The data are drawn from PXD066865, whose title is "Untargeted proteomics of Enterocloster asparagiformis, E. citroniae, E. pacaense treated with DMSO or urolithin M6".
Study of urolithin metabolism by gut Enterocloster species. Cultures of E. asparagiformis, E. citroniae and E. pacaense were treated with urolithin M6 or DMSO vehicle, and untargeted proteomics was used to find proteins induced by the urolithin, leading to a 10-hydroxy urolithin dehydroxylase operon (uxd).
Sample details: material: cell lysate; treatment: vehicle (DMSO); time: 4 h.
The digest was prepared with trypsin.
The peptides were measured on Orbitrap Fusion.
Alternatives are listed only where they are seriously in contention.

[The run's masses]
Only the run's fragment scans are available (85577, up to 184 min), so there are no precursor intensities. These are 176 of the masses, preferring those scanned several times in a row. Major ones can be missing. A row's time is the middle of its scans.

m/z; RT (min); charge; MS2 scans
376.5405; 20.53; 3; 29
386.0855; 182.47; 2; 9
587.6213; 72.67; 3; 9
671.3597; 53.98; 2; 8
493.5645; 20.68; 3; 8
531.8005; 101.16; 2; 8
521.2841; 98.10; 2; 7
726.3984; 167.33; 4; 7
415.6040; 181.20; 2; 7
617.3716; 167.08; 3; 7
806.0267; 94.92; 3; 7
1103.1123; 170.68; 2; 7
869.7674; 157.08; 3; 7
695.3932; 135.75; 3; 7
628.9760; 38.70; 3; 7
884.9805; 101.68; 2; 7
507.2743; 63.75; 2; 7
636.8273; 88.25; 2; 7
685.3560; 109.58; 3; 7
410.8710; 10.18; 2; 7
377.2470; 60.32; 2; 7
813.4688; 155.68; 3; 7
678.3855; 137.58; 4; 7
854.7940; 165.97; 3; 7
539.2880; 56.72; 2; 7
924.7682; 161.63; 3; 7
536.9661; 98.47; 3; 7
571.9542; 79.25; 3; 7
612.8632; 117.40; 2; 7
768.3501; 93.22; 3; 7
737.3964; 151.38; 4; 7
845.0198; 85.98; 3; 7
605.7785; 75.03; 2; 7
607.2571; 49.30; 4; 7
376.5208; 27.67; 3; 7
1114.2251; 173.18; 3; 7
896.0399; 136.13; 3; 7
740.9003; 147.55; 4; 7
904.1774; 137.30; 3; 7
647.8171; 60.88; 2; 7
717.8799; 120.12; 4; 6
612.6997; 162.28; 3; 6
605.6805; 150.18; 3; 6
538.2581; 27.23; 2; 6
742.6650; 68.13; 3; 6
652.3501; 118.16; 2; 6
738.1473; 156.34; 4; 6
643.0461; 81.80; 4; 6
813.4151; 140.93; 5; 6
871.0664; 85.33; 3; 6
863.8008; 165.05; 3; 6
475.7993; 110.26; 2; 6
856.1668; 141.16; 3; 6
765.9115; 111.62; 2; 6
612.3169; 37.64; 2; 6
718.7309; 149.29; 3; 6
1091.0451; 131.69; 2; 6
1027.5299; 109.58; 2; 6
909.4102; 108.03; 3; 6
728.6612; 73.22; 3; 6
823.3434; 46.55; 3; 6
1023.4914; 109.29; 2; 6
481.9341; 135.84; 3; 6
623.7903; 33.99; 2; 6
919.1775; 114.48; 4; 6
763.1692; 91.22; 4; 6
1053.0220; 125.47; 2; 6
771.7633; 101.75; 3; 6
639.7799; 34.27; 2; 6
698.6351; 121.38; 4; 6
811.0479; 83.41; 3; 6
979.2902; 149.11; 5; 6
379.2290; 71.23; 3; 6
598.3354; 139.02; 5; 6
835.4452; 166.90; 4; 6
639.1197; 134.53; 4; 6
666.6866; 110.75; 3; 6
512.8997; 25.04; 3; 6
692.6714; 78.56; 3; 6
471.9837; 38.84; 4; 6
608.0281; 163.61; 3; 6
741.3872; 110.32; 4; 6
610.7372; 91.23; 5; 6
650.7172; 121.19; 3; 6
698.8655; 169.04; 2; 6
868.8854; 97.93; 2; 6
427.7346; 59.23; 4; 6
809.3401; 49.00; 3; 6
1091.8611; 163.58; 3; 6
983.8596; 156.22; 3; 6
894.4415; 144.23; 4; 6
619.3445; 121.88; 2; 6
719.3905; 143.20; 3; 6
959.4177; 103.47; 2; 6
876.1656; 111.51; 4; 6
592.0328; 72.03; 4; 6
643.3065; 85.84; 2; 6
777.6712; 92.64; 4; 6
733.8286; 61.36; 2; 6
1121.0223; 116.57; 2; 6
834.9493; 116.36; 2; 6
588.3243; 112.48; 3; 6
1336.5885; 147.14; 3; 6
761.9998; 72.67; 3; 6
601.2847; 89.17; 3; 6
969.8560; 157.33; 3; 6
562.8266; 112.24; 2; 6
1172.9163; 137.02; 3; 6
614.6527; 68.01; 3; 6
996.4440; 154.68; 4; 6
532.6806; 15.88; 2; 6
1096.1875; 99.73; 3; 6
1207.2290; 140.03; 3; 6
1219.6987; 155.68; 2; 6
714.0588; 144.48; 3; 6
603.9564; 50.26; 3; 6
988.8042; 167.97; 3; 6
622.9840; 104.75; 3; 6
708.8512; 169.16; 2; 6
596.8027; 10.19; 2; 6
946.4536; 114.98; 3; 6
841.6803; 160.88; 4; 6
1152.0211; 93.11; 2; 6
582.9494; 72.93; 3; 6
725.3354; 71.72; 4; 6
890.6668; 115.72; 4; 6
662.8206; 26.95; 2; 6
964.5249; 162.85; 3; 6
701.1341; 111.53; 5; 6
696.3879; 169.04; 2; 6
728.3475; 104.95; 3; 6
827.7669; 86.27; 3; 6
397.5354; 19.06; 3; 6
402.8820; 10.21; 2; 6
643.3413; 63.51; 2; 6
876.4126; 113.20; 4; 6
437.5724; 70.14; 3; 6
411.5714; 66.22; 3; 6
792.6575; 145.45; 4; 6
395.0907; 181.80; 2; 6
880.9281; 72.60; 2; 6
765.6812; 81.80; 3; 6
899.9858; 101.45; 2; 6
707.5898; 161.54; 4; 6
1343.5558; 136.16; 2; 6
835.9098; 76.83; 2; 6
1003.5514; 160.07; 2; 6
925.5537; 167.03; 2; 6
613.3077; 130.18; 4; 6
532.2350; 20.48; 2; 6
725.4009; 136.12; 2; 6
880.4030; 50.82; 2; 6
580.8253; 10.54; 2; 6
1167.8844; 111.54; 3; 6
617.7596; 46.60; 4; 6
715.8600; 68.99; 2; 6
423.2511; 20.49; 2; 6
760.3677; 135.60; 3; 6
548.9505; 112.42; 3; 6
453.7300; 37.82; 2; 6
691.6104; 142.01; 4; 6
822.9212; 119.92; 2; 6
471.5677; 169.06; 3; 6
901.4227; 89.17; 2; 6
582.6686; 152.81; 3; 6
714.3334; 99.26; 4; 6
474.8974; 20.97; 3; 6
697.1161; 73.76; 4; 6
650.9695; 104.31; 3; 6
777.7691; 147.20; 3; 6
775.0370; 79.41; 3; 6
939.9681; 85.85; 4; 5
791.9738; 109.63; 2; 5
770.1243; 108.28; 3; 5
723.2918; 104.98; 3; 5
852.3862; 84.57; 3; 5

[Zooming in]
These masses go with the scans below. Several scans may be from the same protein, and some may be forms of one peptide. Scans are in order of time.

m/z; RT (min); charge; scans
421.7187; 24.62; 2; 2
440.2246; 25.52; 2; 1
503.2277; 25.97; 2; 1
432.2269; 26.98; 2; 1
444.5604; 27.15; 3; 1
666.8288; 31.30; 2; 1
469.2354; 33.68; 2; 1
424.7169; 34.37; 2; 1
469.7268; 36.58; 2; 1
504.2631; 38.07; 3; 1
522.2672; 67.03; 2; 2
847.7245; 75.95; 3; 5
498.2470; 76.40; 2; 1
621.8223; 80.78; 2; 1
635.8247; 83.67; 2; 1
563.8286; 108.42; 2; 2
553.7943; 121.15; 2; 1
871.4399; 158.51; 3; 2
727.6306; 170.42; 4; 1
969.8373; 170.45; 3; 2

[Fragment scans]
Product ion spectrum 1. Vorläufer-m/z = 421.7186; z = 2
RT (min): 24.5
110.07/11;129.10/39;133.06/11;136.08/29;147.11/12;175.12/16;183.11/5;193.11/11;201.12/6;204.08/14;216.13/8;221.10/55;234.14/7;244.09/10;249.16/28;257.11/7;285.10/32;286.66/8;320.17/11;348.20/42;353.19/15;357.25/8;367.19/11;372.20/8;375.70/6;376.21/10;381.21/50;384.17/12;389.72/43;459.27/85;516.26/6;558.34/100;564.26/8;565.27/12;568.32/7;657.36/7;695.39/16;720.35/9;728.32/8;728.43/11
Candidate: M[Oxidation]HVGNLR 99%
Source protein: Glutamate--tRNA ligase (gltX, A0AA41K7M8, Enterocloster citroniae)
Ions assigned: 175.12 is y1; 459.27 is y4; 558.34 is y5; 695.39 is y6; 348.20 is y6++; 285.10 is b2; 384.17 is b3; 221.10 is b2-CH4SO; 320.17 is b3-CH4SO; 257.11 is a2; 389.72 is parent-CH4SO++; 110.07 is imm. H

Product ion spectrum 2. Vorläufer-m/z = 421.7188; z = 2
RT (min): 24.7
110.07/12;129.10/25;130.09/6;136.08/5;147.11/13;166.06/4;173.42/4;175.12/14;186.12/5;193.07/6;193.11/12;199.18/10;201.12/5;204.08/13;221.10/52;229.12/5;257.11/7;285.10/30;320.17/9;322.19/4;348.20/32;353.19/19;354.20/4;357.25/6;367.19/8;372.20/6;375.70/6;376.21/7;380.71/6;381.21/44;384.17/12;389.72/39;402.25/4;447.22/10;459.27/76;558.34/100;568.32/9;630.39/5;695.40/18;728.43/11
The same precursor as scan 1 and at about the same time. Shared peaks include that scan's b2, b3, y1, y4, y5, y6 and y6++.
Candidate: M[Oxidation]HVGNLR 99%
Source protein: Glutamate--tRNA ligase (gltX, A0AA41K7M8, Enterocloster citroniae)
Ions assigned: 175.12 is y1; 402.25 is y3; 459.27 is y4; 558.34 is y5; 695.40 is y6; 348.20 is y6++; 285.10 is b2; 384.17 is b3; 221.10 is b4++; 320.17 is b3-CH4SO; 257.11 is a2; 389.72 is parent-CH4SO++; 110.07 is imm. H

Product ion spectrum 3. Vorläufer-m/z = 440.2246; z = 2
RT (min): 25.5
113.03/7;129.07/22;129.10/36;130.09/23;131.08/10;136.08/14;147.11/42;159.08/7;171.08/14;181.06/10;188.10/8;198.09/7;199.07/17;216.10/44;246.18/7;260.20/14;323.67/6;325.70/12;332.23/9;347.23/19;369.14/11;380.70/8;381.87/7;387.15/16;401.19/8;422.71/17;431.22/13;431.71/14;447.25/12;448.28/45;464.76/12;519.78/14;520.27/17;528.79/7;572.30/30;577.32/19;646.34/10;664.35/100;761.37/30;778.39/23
Candidate: TNSETSLK 99%
Source protein: a variant or close relative of Glutamate--tRNA ligase (gltX, A0AA41K7M8, Enterocloster citroniae)
Ions assigned: 147.11 is y1; 260.20 is y2; 347.23 is y3; 448.28 is y4; 577.32 is y5; 664.35 is y6; 778.39 is y7; 216.10 is b2; 129.10 is y1-H2O; 130.09 is y1-NH3; 646.34 is y6-H2O; 323.67 is y6-H2O++; 761.37 is y7-NH3; 380.70 is y7-H2O++; 198.09 is b2-H2O; 199.07 is b2-NH3; 188.10 is a2; 431.22 is parent-H2O++; 431.71 is parent-NH3++

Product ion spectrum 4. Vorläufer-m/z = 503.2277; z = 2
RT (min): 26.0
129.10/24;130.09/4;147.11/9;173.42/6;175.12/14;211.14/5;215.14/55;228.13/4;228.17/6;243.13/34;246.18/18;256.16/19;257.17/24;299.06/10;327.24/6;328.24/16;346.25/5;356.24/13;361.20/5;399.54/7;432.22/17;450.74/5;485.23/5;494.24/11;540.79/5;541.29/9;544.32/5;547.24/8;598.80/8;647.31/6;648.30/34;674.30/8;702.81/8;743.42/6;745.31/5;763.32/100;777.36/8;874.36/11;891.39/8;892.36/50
Candidate: IEDTDQER 99%
Source protein: Glutamate--tRNA ligase (gltX, A0AA41K7M8, Enterocloster citroniae)
Ions assigned: 175.12 is y1; 432.22 is y3; 547.24 is y4; 648.30 is y5; 763.32 is y6; 892.36 is y7; 243.13 is b2; 745.31 is y6-H2O; 874.36 is y7-H2O; 215.14 is a2

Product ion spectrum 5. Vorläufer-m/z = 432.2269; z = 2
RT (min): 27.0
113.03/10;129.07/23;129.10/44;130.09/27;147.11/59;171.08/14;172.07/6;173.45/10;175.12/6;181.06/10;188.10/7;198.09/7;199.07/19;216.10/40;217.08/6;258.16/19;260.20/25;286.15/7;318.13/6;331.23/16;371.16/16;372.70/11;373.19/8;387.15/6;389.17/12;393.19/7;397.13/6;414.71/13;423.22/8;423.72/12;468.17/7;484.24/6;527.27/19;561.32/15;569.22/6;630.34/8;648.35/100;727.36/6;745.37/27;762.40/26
Candidate: TNSETALK 99%
Source protein: Glutamate--tRNA ligase (gltX, A0AA41K7M8, Enterocloster citroniae)
Ions assigned: 147.11 is y1; 260.20 is y2; 331.23 is y3; 561.32 is y5; 648.35 is y6; 762.40 is y7; 216.10 is b2; 129.10 is y1-H2O; 130.09 is y1-NH3; 630.34 is y6-H2O; 745.37 is y7-NH3; 372.70 is y7-H2O++; 373.19 is y7-NH3++; 198.09 is b2-H2O; 199.07 is b2-NH3; 188.10 is a2; 423.22 is parent-H2O++; 217.08 is internal-SE; 318.13 is internal-SET; 389.17 is internal-SETA

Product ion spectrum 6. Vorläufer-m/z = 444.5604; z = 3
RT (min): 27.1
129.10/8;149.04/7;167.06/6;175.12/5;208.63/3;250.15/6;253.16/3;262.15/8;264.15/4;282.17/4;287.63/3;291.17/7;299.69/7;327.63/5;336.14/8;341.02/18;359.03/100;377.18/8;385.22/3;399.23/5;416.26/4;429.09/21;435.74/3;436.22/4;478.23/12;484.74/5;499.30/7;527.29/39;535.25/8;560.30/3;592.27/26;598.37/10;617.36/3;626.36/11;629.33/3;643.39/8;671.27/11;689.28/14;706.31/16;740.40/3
Candidate: LREQVNGGTDRS 99%
Source protein: Glutamate--tRNA ligase (gltX, A0AA41K7M8, Enterocloster citroniae)
Ions assigned: 262.15 is y2; 377.18 is y3; 478.23 is y4; 535.25 is y5; 592.27 is y6; 706.31 is y7; 399.23 is b3; 527.29 is b4; 264.15 is b4++; 626.36 is b5; 740.40 is b6; 287.63 is y6-H2O++; 689.28 is y7-NH3; 253.16 is b2-NH3; 499.30 is a4; 598.37 is a5

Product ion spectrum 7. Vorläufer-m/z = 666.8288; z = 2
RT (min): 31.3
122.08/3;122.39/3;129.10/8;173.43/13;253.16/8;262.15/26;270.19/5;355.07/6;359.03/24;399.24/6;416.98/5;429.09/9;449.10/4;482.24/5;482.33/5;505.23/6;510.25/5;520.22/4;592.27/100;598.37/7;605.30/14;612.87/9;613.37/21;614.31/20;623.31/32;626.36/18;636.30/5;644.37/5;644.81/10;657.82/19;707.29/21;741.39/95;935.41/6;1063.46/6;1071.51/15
Relative to scan 6, the neutral mass is about 0.98 Da heavier. Shared peaks include that scan's b3, b5, y2 and y6. Shifted by that mass: that scan's b6 to 741.39, y7 to 707.29.
Candidate: LREQVN[Deamidated]GGTDRS 99%
Source protein: Glutamate--tRNA ligase (gltX, A0AA41K7M8, Enterocloster citroniae)
Ions assigned: 262.15 is y2; 592.27 is y6; 707.29 is y7; 1063.46 is y10; 270.19 is b2; 399.24 is b3; 626.36 is b5; 741.39 is b6; 1071.51 is b10; 614.31 is b11++; 253.16 is b2-NH3; 605.30 is b11-H2O++; 598.37 is a5; 657.82 is parent-H2O++

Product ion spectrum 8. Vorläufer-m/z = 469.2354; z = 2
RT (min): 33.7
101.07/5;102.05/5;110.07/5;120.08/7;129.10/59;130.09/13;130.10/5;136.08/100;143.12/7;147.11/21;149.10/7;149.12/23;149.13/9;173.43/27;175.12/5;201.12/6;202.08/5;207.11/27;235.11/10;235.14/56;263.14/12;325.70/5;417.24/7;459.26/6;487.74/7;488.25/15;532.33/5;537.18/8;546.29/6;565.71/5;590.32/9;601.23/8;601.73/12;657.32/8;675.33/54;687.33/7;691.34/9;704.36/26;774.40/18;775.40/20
Candidate: YVEENGVK 95%
Source protein: a variant or close relative of Glutamate--tRNA ligase (gltX, A0AA41K7M8, Enterocloster citroniae)
Ions assigned: 147.11 is y1; 417.24 is y4; 546.29 is y5; 675.33 is y6; 774.40 is y7; 263.14 is b2; 129.10 is y1-H2O; 130.09 is y1-NH3; 657.32 is y6-H2O; 235.14 is a2; 102.05 is imm. E; 136.08 is imm. Y

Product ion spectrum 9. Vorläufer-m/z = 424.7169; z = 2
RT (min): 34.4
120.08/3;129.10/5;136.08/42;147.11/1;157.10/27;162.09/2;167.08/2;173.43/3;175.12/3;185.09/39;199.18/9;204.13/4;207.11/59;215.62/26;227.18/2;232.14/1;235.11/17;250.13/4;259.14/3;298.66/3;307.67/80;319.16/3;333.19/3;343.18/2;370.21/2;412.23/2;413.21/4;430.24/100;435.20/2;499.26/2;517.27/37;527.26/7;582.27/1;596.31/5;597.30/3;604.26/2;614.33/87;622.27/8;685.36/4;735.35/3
Candidate: YAPSPTGR 99%
Source protein: Glutamate--tRNA ligase (gltX, A0AA41K7M8, Enterocloster citroniae)
Ions assigned: 175.12 is y1; 232.14 is y2; 333.19 is y3; 430.24 is y4; 215.62 is y4++; 517.27 is y5; 259.14 is y5++; 614.33 is y6; 307.67 is y6++; 685.36 is y7; 343.18 is y7++; 235.11 is b2; 412.23 is y4-H2O; 413.21 is y4-NH3; 499.26 is y5-H2O; 250.13 is y5-H2O++; 596.31 is y6-H2O; 597.30 is y6-NH3; 298.66 is y6-H2O++; 207.11 is a2; 157.10 is internal-PS-CO; 167.08 is internal-PS-H2O; 185.09 is internal-PS; 136.08 is imm. Y

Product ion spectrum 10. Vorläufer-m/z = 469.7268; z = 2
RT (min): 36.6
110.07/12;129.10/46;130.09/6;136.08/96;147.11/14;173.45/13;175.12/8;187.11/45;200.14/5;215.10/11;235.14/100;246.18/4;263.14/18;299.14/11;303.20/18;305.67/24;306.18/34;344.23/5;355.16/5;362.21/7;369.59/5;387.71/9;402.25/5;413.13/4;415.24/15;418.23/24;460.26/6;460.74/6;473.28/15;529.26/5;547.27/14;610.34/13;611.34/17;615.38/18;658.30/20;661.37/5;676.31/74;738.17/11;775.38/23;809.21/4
Relative to scan 8, this peptide measures about 0.98 Da heavier. Shared peaks include that scan's b2 and y1. Shifted by that mass: scan 8's y4 to 418.23, y5 to 547.27, y6 to 676.31, y7 to 775.38.
Candidate: YVEEN[Deamidated]GVK 99%
Source protein: a variant or close relative of Glutamate--tRNA ligase (gltX, A0AA41K7M8, Enterocloster citroniae)
Ions assigned: 147.11 is y1; 246.18 is y2; 303.20 is y3; 418.23 is y4; 547.27 is y5; 676.31 is y6; 775.38 is y7; 263.14 is b2; 129.10 is y1-H2O; 130.09 is y1-NH3; 529.26 is y5-H2O; 658.30 is y6-H2O; 235.14 is a2; 136.08 is imm. Y

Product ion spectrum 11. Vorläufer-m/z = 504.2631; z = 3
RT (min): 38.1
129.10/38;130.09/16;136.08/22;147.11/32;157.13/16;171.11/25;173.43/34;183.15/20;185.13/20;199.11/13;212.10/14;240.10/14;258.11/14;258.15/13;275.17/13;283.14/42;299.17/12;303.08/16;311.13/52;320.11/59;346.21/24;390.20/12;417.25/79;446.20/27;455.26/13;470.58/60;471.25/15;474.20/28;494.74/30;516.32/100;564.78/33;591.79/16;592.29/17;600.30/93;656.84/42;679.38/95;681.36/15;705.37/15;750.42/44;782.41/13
Candidate: TPIASGTTTYKNEK 99%
Source protein: Transglutaminase domain-containing protein (ABID13_004422, A0AA41K6Y6, Enterocloster citroniae)
Ions assigned: 147.11 is y1; 390.20 is y3; 681.36 is y5; 782.41 is y6; 564.78 is y10++; 600.30 is y11++; 656.84 is y12++; 705.37 is y13++; 470.58 is y13+++; 199.11 is b2; 129.10 is y1-H2O; 130.09 is y1-NH3; 258.15 is y2-H2O; 591.79 is y11-NH3++; 171.11 is a2; 136.08 is imm. Y; 592.29 is y11-NH3++ 13C
Probable second peptide in the scan: EGAAYVAAQK [z=2] - 258.11 is b3; 275.17 is y2; 346.21 is y3; 417.25 is y4; 516.32 is y5; 679.38 is y6; 750.42 is y7

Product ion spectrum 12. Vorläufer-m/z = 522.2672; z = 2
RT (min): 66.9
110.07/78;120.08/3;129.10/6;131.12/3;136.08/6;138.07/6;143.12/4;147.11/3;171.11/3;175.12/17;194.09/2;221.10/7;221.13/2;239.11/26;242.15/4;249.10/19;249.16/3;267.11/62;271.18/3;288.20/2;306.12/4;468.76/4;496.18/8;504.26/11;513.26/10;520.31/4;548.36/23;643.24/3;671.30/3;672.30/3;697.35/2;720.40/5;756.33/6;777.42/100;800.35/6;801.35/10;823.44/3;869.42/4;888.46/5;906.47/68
Candidate: HEGGDFLLR 99%
Source protein: Glutamate--tRNA ligase (gltX, A0AA41K7M8, Enterocloster citroniae)
Ions assigned: 175.12 is y1; 288.20 is y2; 548.36 is y4; 720.40 is y6; 777.42 is y7; 906.47 is y8; 267.11 is b2; 496.18 is b5; 643.24 is b6; 756.33 is b7; 869.42 is b8; 271.18 is y2-NH3; 888.46 is y8-H2O; 249.10 is b2-H2O; 306.12 is b3-H2O; 239.11 is a2; 513.26 is parent-H2O++; 110.07 is imm. H; 120.08 is imm. F

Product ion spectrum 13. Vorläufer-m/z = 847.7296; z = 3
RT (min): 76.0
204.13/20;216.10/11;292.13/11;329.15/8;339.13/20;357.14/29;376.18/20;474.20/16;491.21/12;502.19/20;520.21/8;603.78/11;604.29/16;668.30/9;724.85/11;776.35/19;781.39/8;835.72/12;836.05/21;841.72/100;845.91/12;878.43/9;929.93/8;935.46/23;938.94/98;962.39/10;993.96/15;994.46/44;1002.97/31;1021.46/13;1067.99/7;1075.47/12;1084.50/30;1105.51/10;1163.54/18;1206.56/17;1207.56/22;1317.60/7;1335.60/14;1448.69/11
Candidate: DTGLIHDEGPDKDGGVGPYVQSER 60%; QSGTYQGEEILETSNKGDINGDGK selected as M+1 15%
The fragments do not clearly separate these candidates.
Source protein: Glutamate--tRNA ligase (gltX, A0AA41K7M8, Enterocloster citroniae), if the peptide is right
Ions assigned (best match): 781.39 is y6; 878.43 is y7; 935.46 is y8; 1021.46 is y19++; 1002.97 is b20-H2O++; 841.72 is parent-H2O+++; 329.15 is internal-DGGV

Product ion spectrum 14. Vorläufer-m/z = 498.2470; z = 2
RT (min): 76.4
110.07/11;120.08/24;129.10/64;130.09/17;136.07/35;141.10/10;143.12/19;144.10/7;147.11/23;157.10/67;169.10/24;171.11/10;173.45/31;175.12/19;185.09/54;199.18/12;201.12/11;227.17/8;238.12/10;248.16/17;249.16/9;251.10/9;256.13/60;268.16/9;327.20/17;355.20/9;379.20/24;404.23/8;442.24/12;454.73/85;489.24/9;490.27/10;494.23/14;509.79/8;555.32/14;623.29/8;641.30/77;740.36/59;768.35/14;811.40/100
Candidate: SPAVFDMTK 99%
Source protein: Glutamate--tRNA ligase (gltX, A0AA41K7M8, Enterocloster citroniae)
Ions assigned: 147.11 is y1; 248.16 is y2; 379.20 is y3; 494.23 is y4; 641.30 is y5; 740.36 is y6; 811.40 is y7; 454.73 is y8++; 185.09 is b2; 256.13 is b3; 355.20 is b4; 129.10 is y1-H2O; 130.09 is y1-NH3; 623.29 is y5-H2O; 238.12 is b3-H2O; 157.10 is a2; 327.20 is a4; 489.24 is parent-H2O++; 141.10 is internal-PA-CO; 143.12 is internal-AV-CO; 169.10 is internal-PA; 171.11 is internal-AV; 268.16 is internal-PAV; 120.08 is imm. F

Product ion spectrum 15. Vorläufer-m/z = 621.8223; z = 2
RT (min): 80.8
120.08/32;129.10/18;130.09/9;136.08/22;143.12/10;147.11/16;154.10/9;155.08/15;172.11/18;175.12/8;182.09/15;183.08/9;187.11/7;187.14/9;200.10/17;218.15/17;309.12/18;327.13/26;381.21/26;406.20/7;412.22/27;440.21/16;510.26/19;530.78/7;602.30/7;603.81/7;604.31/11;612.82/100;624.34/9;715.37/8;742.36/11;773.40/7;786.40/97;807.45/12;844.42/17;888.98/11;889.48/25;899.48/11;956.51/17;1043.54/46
Candidate: QASGIYLEYAK 99%
Source protein: a variant or close relative of Glutamate--tRNA ligase (gltX, A0AA41K7M8, Enterocloster citroniae)
Ions assigned: 147.11 is y1; 218.15 is y2; 381.21 is y3; 510.26 is y4; 786.40 is y6; 899.48 is y7; 956.51 is y8; 1043.54 is y9; 200.10 is b2; 129.10 is y1-H2O; 130.09 is y1-NH3; 182.09 is b2-H2O; 183.08 is b2-NH3; 327.13 is b4-NH3; 440.21 is b5-NH3; 602.30 is b6-H2O; 715.37 is b7-H2O; 844.42 is b8-H2O; 172.11 is a2; 612.82 is parent-H2O++; 406.20 is internal-YLE; 136.08 is imm. Y

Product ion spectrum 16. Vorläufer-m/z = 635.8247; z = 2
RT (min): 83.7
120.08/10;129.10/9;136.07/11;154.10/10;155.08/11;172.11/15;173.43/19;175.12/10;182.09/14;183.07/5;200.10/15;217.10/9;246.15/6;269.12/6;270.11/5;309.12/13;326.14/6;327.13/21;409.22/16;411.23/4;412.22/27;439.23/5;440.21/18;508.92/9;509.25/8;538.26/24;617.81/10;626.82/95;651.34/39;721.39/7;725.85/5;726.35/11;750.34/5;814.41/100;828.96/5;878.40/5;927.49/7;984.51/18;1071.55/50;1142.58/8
Candidate: QASGIYLEYAR 99%
Source protein: Glutamate--tRNA ligase (gltX, A0AA41K7M8, Enterocloster citroniae)
Ions assigned: 175.12 is y1; 246.15 is y2; 409.22 is y3; 538.26 is y4; 651.34 is y5; 814.41 is y6; 927.49 is y7; 984.51 is y8; 1071.55 is y9; 1142.58 is y10; 200.10 is b2; 182.09 is b2-H2O; 183.07 is b2-NH3; 269.12 is b3-H2O; 270.11 is b3-NH3; 326.14 is b4-H2O; 327.13 is b4-NH3; 439.23 is b5-H2O; 440.21 is b5-NH3; 172.11 is a2; 626.82 is parent-H2O++; 136.07 is imm. Y

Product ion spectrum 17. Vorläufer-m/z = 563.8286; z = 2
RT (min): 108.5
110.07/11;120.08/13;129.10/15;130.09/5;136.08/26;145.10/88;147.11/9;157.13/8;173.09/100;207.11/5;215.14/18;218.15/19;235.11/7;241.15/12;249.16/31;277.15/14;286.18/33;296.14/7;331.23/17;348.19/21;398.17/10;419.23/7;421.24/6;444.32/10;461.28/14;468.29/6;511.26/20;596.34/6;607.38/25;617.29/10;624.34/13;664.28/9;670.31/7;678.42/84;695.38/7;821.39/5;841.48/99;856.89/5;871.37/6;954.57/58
Candidate: TALYAYLIAK 99%
Source protein: Glutamate--tRNA ligase (gltX, A0AA41K7M8, Enterocloster citroniae)
Ions assigned: 147.11 is y1; 218.15 is y2; 331.23 is y3; 444.32 is y4; 607.38 is y5; 678.42 is y6; 841.48 is y7; 421.24 is y7++; 954.57 is y8; 173.09 is b2; 286.18 is b3; 129.10 is y1-H2O; 130.09 is y1-NH3; 145.10 is a2; 207.11 is internal-YA-CO; 235.11 is internal-YA; 249.16 is internal-LY-CO; 277.15 is internal-LY; 348.19 is internal-ALY; 398.17 is internal-YAY; 419.23 is internal-ALYA; 461.28 is internal-AYLI; 511.26 is internal-LYAY; 136.08 is imm. Y

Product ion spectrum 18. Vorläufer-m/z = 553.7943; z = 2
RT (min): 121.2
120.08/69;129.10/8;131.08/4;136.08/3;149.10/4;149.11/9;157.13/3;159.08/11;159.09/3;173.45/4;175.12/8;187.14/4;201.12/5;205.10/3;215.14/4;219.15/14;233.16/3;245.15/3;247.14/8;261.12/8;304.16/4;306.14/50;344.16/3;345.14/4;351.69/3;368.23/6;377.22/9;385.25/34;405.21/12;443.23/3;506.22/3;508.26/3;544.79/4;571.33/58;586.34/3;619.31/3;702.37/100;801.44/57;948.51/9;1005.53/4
Candidate: TGFVMWPIR 99%
Source protein: Glutamate--tRNA ligase (gltX, A0AA41K7M8, Enterocloster citroniae)
Ions assigned: 175.12 is y1; 385.25 is y3; 571.33 is y4; 702.37 is y5; 351.69 is y5++; 801.44 is y6; 948.51 is y7; 1005.53 is y8; 159.08 is b2; 306.14 is b3; 405.21 is b4; 368.23 is y3-NH3; 131.08 is a2; 377.22 is a4; 544.79 is parent-H2O++; 205.10 is internal-GF; 219.15 is internal-FV-CO; 247.14 is internal-FV; 304.16 is internal-GFV; 120.08 is imm. F; 159.09 is imm. W

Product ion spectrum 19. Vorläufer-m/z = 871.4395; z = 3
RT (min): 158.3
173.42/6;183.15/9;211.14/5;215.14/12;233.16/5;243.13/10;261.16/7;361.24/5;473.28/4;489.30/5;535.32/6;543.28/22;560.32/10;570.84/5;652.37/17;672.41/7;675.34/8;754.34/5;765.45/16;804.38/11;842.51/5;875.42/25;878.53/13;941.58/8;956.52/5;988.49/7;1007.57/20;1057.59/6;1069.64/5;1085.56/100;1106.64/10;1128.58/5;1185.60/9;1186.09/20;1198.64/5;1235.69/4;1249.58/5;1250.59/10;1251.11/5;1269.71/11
Candidate: IEDTDQERYVEGAVEIIYQTLK 90%
Source protein: Glutamate--tRNA ligase (gltX, A0AA41K7M8, Enterocloster citroniae)
Ions assigned: 361.24 is y3; 489.30 is y4; 652.37 is y5; 765.45 is y6; 878.53 is y7; 1007.57 is y8; 1106.64 is y9; 1185.60 is y20++; 243.13 is b2; 1249.58 is b10; 215.14 is a2; 1186.09 is y20++ 13C
Probable second peptide in the scan: IFIQGIGLVGAAEFLPIAEDSGQIR [z=3] - 261.16 is b2; 473.28 is y4; 560.32 is y5; 672.41 is b6; 675.34 is y6; 804.38 is y7; 842.51 is b8; 875.42 is y8; 941.58 is b9; 1069.64 is b11; 1085.56 is y10; 1198.64 is y11; 1269.71 is b13

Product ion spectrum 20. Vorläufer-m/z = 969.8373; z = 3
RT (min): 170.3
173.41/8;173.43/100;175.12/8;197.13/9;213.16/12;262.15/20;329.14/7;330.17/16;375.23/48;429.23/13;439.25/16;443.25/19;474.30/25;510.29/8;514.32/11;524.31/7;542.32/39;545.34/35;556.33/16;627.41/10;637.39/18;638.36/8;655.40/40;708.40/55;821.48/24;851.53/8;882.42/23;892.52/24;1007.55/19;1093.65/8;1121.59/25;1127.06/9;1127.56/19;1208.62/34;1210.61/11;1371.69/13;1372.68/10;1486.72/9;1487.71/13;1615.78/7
Candidate: VLTDLLPVLEAQEDYSNDALYAVLSR 99%
Source protein: a variant or close relative of Glutamate--tRNA ligase (gltX, A0AA41K7M8, Enterocloster citroniae)
Ions assigned: 175.12 is y1; 262.15 is y2; 375.23 is y3; 474.30 is y4; 545.34 is y5; 708.40 is y6; 821.48 is y7; 892.52 is y8; 1007.55 is y9; 1121.59 is y10; 1208.62 is y11; 1371.69 is y12; 1486.72 is y13; 1127.06 is y20++; 213.16 is b2; 429.23 is b4; 542.32 is b5; 655.40 is b6; 851.53 is b8; 1093.65 is b10; 524.31 is b5-H2O; 637.39 is b6-H2O; 514.32 is a5; 627.41 is a6; 197.13 is internal-PV; 329.14 is internal-EAQ; 330.17 is internal-LTD; 439.25 is internal-DLLP; 443.25 is internal-LTDL; 510.29 is internal-PVLEA; 1127.56 is y20++ 13C; 1487.71 is y13 13C

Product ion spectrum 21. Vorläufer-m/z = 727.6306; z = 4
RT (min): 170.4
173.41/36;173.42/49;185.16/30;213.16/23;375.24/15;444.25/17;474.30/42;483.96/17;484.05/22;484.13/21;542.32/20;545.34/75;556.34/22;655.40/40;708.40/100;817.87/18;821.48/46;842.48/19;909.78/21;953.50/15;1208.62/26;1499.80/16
Same neutral mass as scan 20, at another charge and at about the same time. The peaks in common include scan 20's b5, b6, y3, y4, y5, y6, y7 and y11.
Candidate: VLTDLLPVLEAQEDYSNDALYAVLSR 90%
Source protein: a variant or close relative of Glutamate--tRNA ligase (gltX, A0AA41K7M8, Enterocloster citroniae)
Ions assigned: 375.24 is y3; 474.30 is y4; 545.34 is y5; 708.40 is y6; 821.48 is y7; 1208.62 is y11; 213.16 is b2; 542.32 is b5; 655.40 is b6; 185.16 is a2

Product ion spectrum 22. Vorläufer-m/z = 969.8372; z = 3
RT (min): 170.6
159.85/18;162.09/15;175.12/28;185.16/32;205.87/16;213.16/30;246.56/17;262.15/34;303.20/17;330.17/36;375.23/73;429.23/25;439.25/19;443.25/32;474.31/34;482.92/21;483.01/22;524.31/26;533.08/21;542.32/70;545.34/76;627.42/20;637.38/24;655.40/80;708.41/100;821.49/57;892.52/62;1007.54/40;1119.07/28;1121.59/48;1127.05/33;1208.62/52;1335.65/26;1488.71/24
Same precursor as scan 20 and at about the same time. Recurring here: that scan's y4, y5, y6, y7, y8, y10, y11 and y20++.
Candidate: VLTDLLPVLEAQEDYSNDALYAVLSR 99%
Source protein: a variant or close relative of Glutamate--tRNA ligase (gltX, A0AA41K7M8, Enterocloster citroniae)
Ions assigned: 175.12 is y1; 262.15 is y2; 375.23 is y3; 474.31 is y4; 545.34 is y5; 708.41 is y6; 821.49 is y7; 892.52 is y8; 1121.59 is y10; 1208.62 is y11; 1127.05 is y20++; 213.16 is b2; 429.23 is b4; 542.32 is b5; 655.40 is b6; 524.31 is b5-H2O; 637.38 is b6-H2O; 185.16 is a2; 330.17 is internal-LTD; 443.25 is internal-LTDL

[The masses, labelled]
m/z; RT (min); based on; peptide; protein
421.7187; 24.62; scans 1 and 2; M[Oxidation]HVGNLR; gltX
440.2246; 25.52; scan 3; TNSETSLK; a variant or close relative of gltX
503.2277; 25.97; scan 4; IEDTDQER; gltX
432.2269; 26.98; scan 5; TNSETALK; gltX
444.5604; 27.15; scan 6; LREQVNGGTDRS; gltX
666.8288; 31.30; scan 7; LREQVN[Deamidated]GGTDRS; gltX
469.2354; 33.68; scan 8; YVEENGVK; a variant or close relative of gltX
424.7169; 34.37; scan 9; YAPSPTGR; gltX
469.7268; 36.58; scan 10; YVEEN[Deamidated]GVK; a variant or close relative of gltX
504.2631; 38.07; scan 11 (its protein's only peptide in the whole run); TPIASGTTTYKNEK; Transglutaminase domain-containing protein (A0AA41K6Y6) (rests on one peptide)
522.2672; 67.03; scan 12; HEGGDFLLR; gltX
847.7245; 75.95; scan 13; DTGLIHDEGPDKDGGVGPYVQSER (uncertain); gltX, if the peptide is right
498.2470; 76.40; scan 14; SPAVFDMTK; gltX
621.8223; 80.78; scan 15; QASGIYLEYAK; a variant or close relative of gltX
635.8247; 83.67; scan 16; QASGIYLEYAR; gltX
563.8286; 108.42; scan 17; TALYAYLIAK; gltX
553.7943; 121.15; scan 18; TGFVMWPIR; gltX
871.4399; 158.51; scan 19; IEDTDQERYVEGAVEIIYQTLK; gltX
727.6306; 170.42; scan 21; VLTDLLPVLEAQEDYSNDALYAVLSR; a variant or close relative of gltX
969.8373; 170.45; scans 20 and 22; VLTDLLPVLEAQEDYSNDALYAVLSR; a variant or close relative of gltX

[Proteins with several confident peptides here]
- Scans 1, 2, 3, 4, 5, 6, 7, 8, 9, 10, 12, 14, 15, 16, 17, 18, 19, 20, 21 and 22: 15 peptides of Glutamate--tRNA ligase (gltX, A0AA41K7M8, Enterocloster citroniae) or of its close relatives. Scan 13 may belong here too.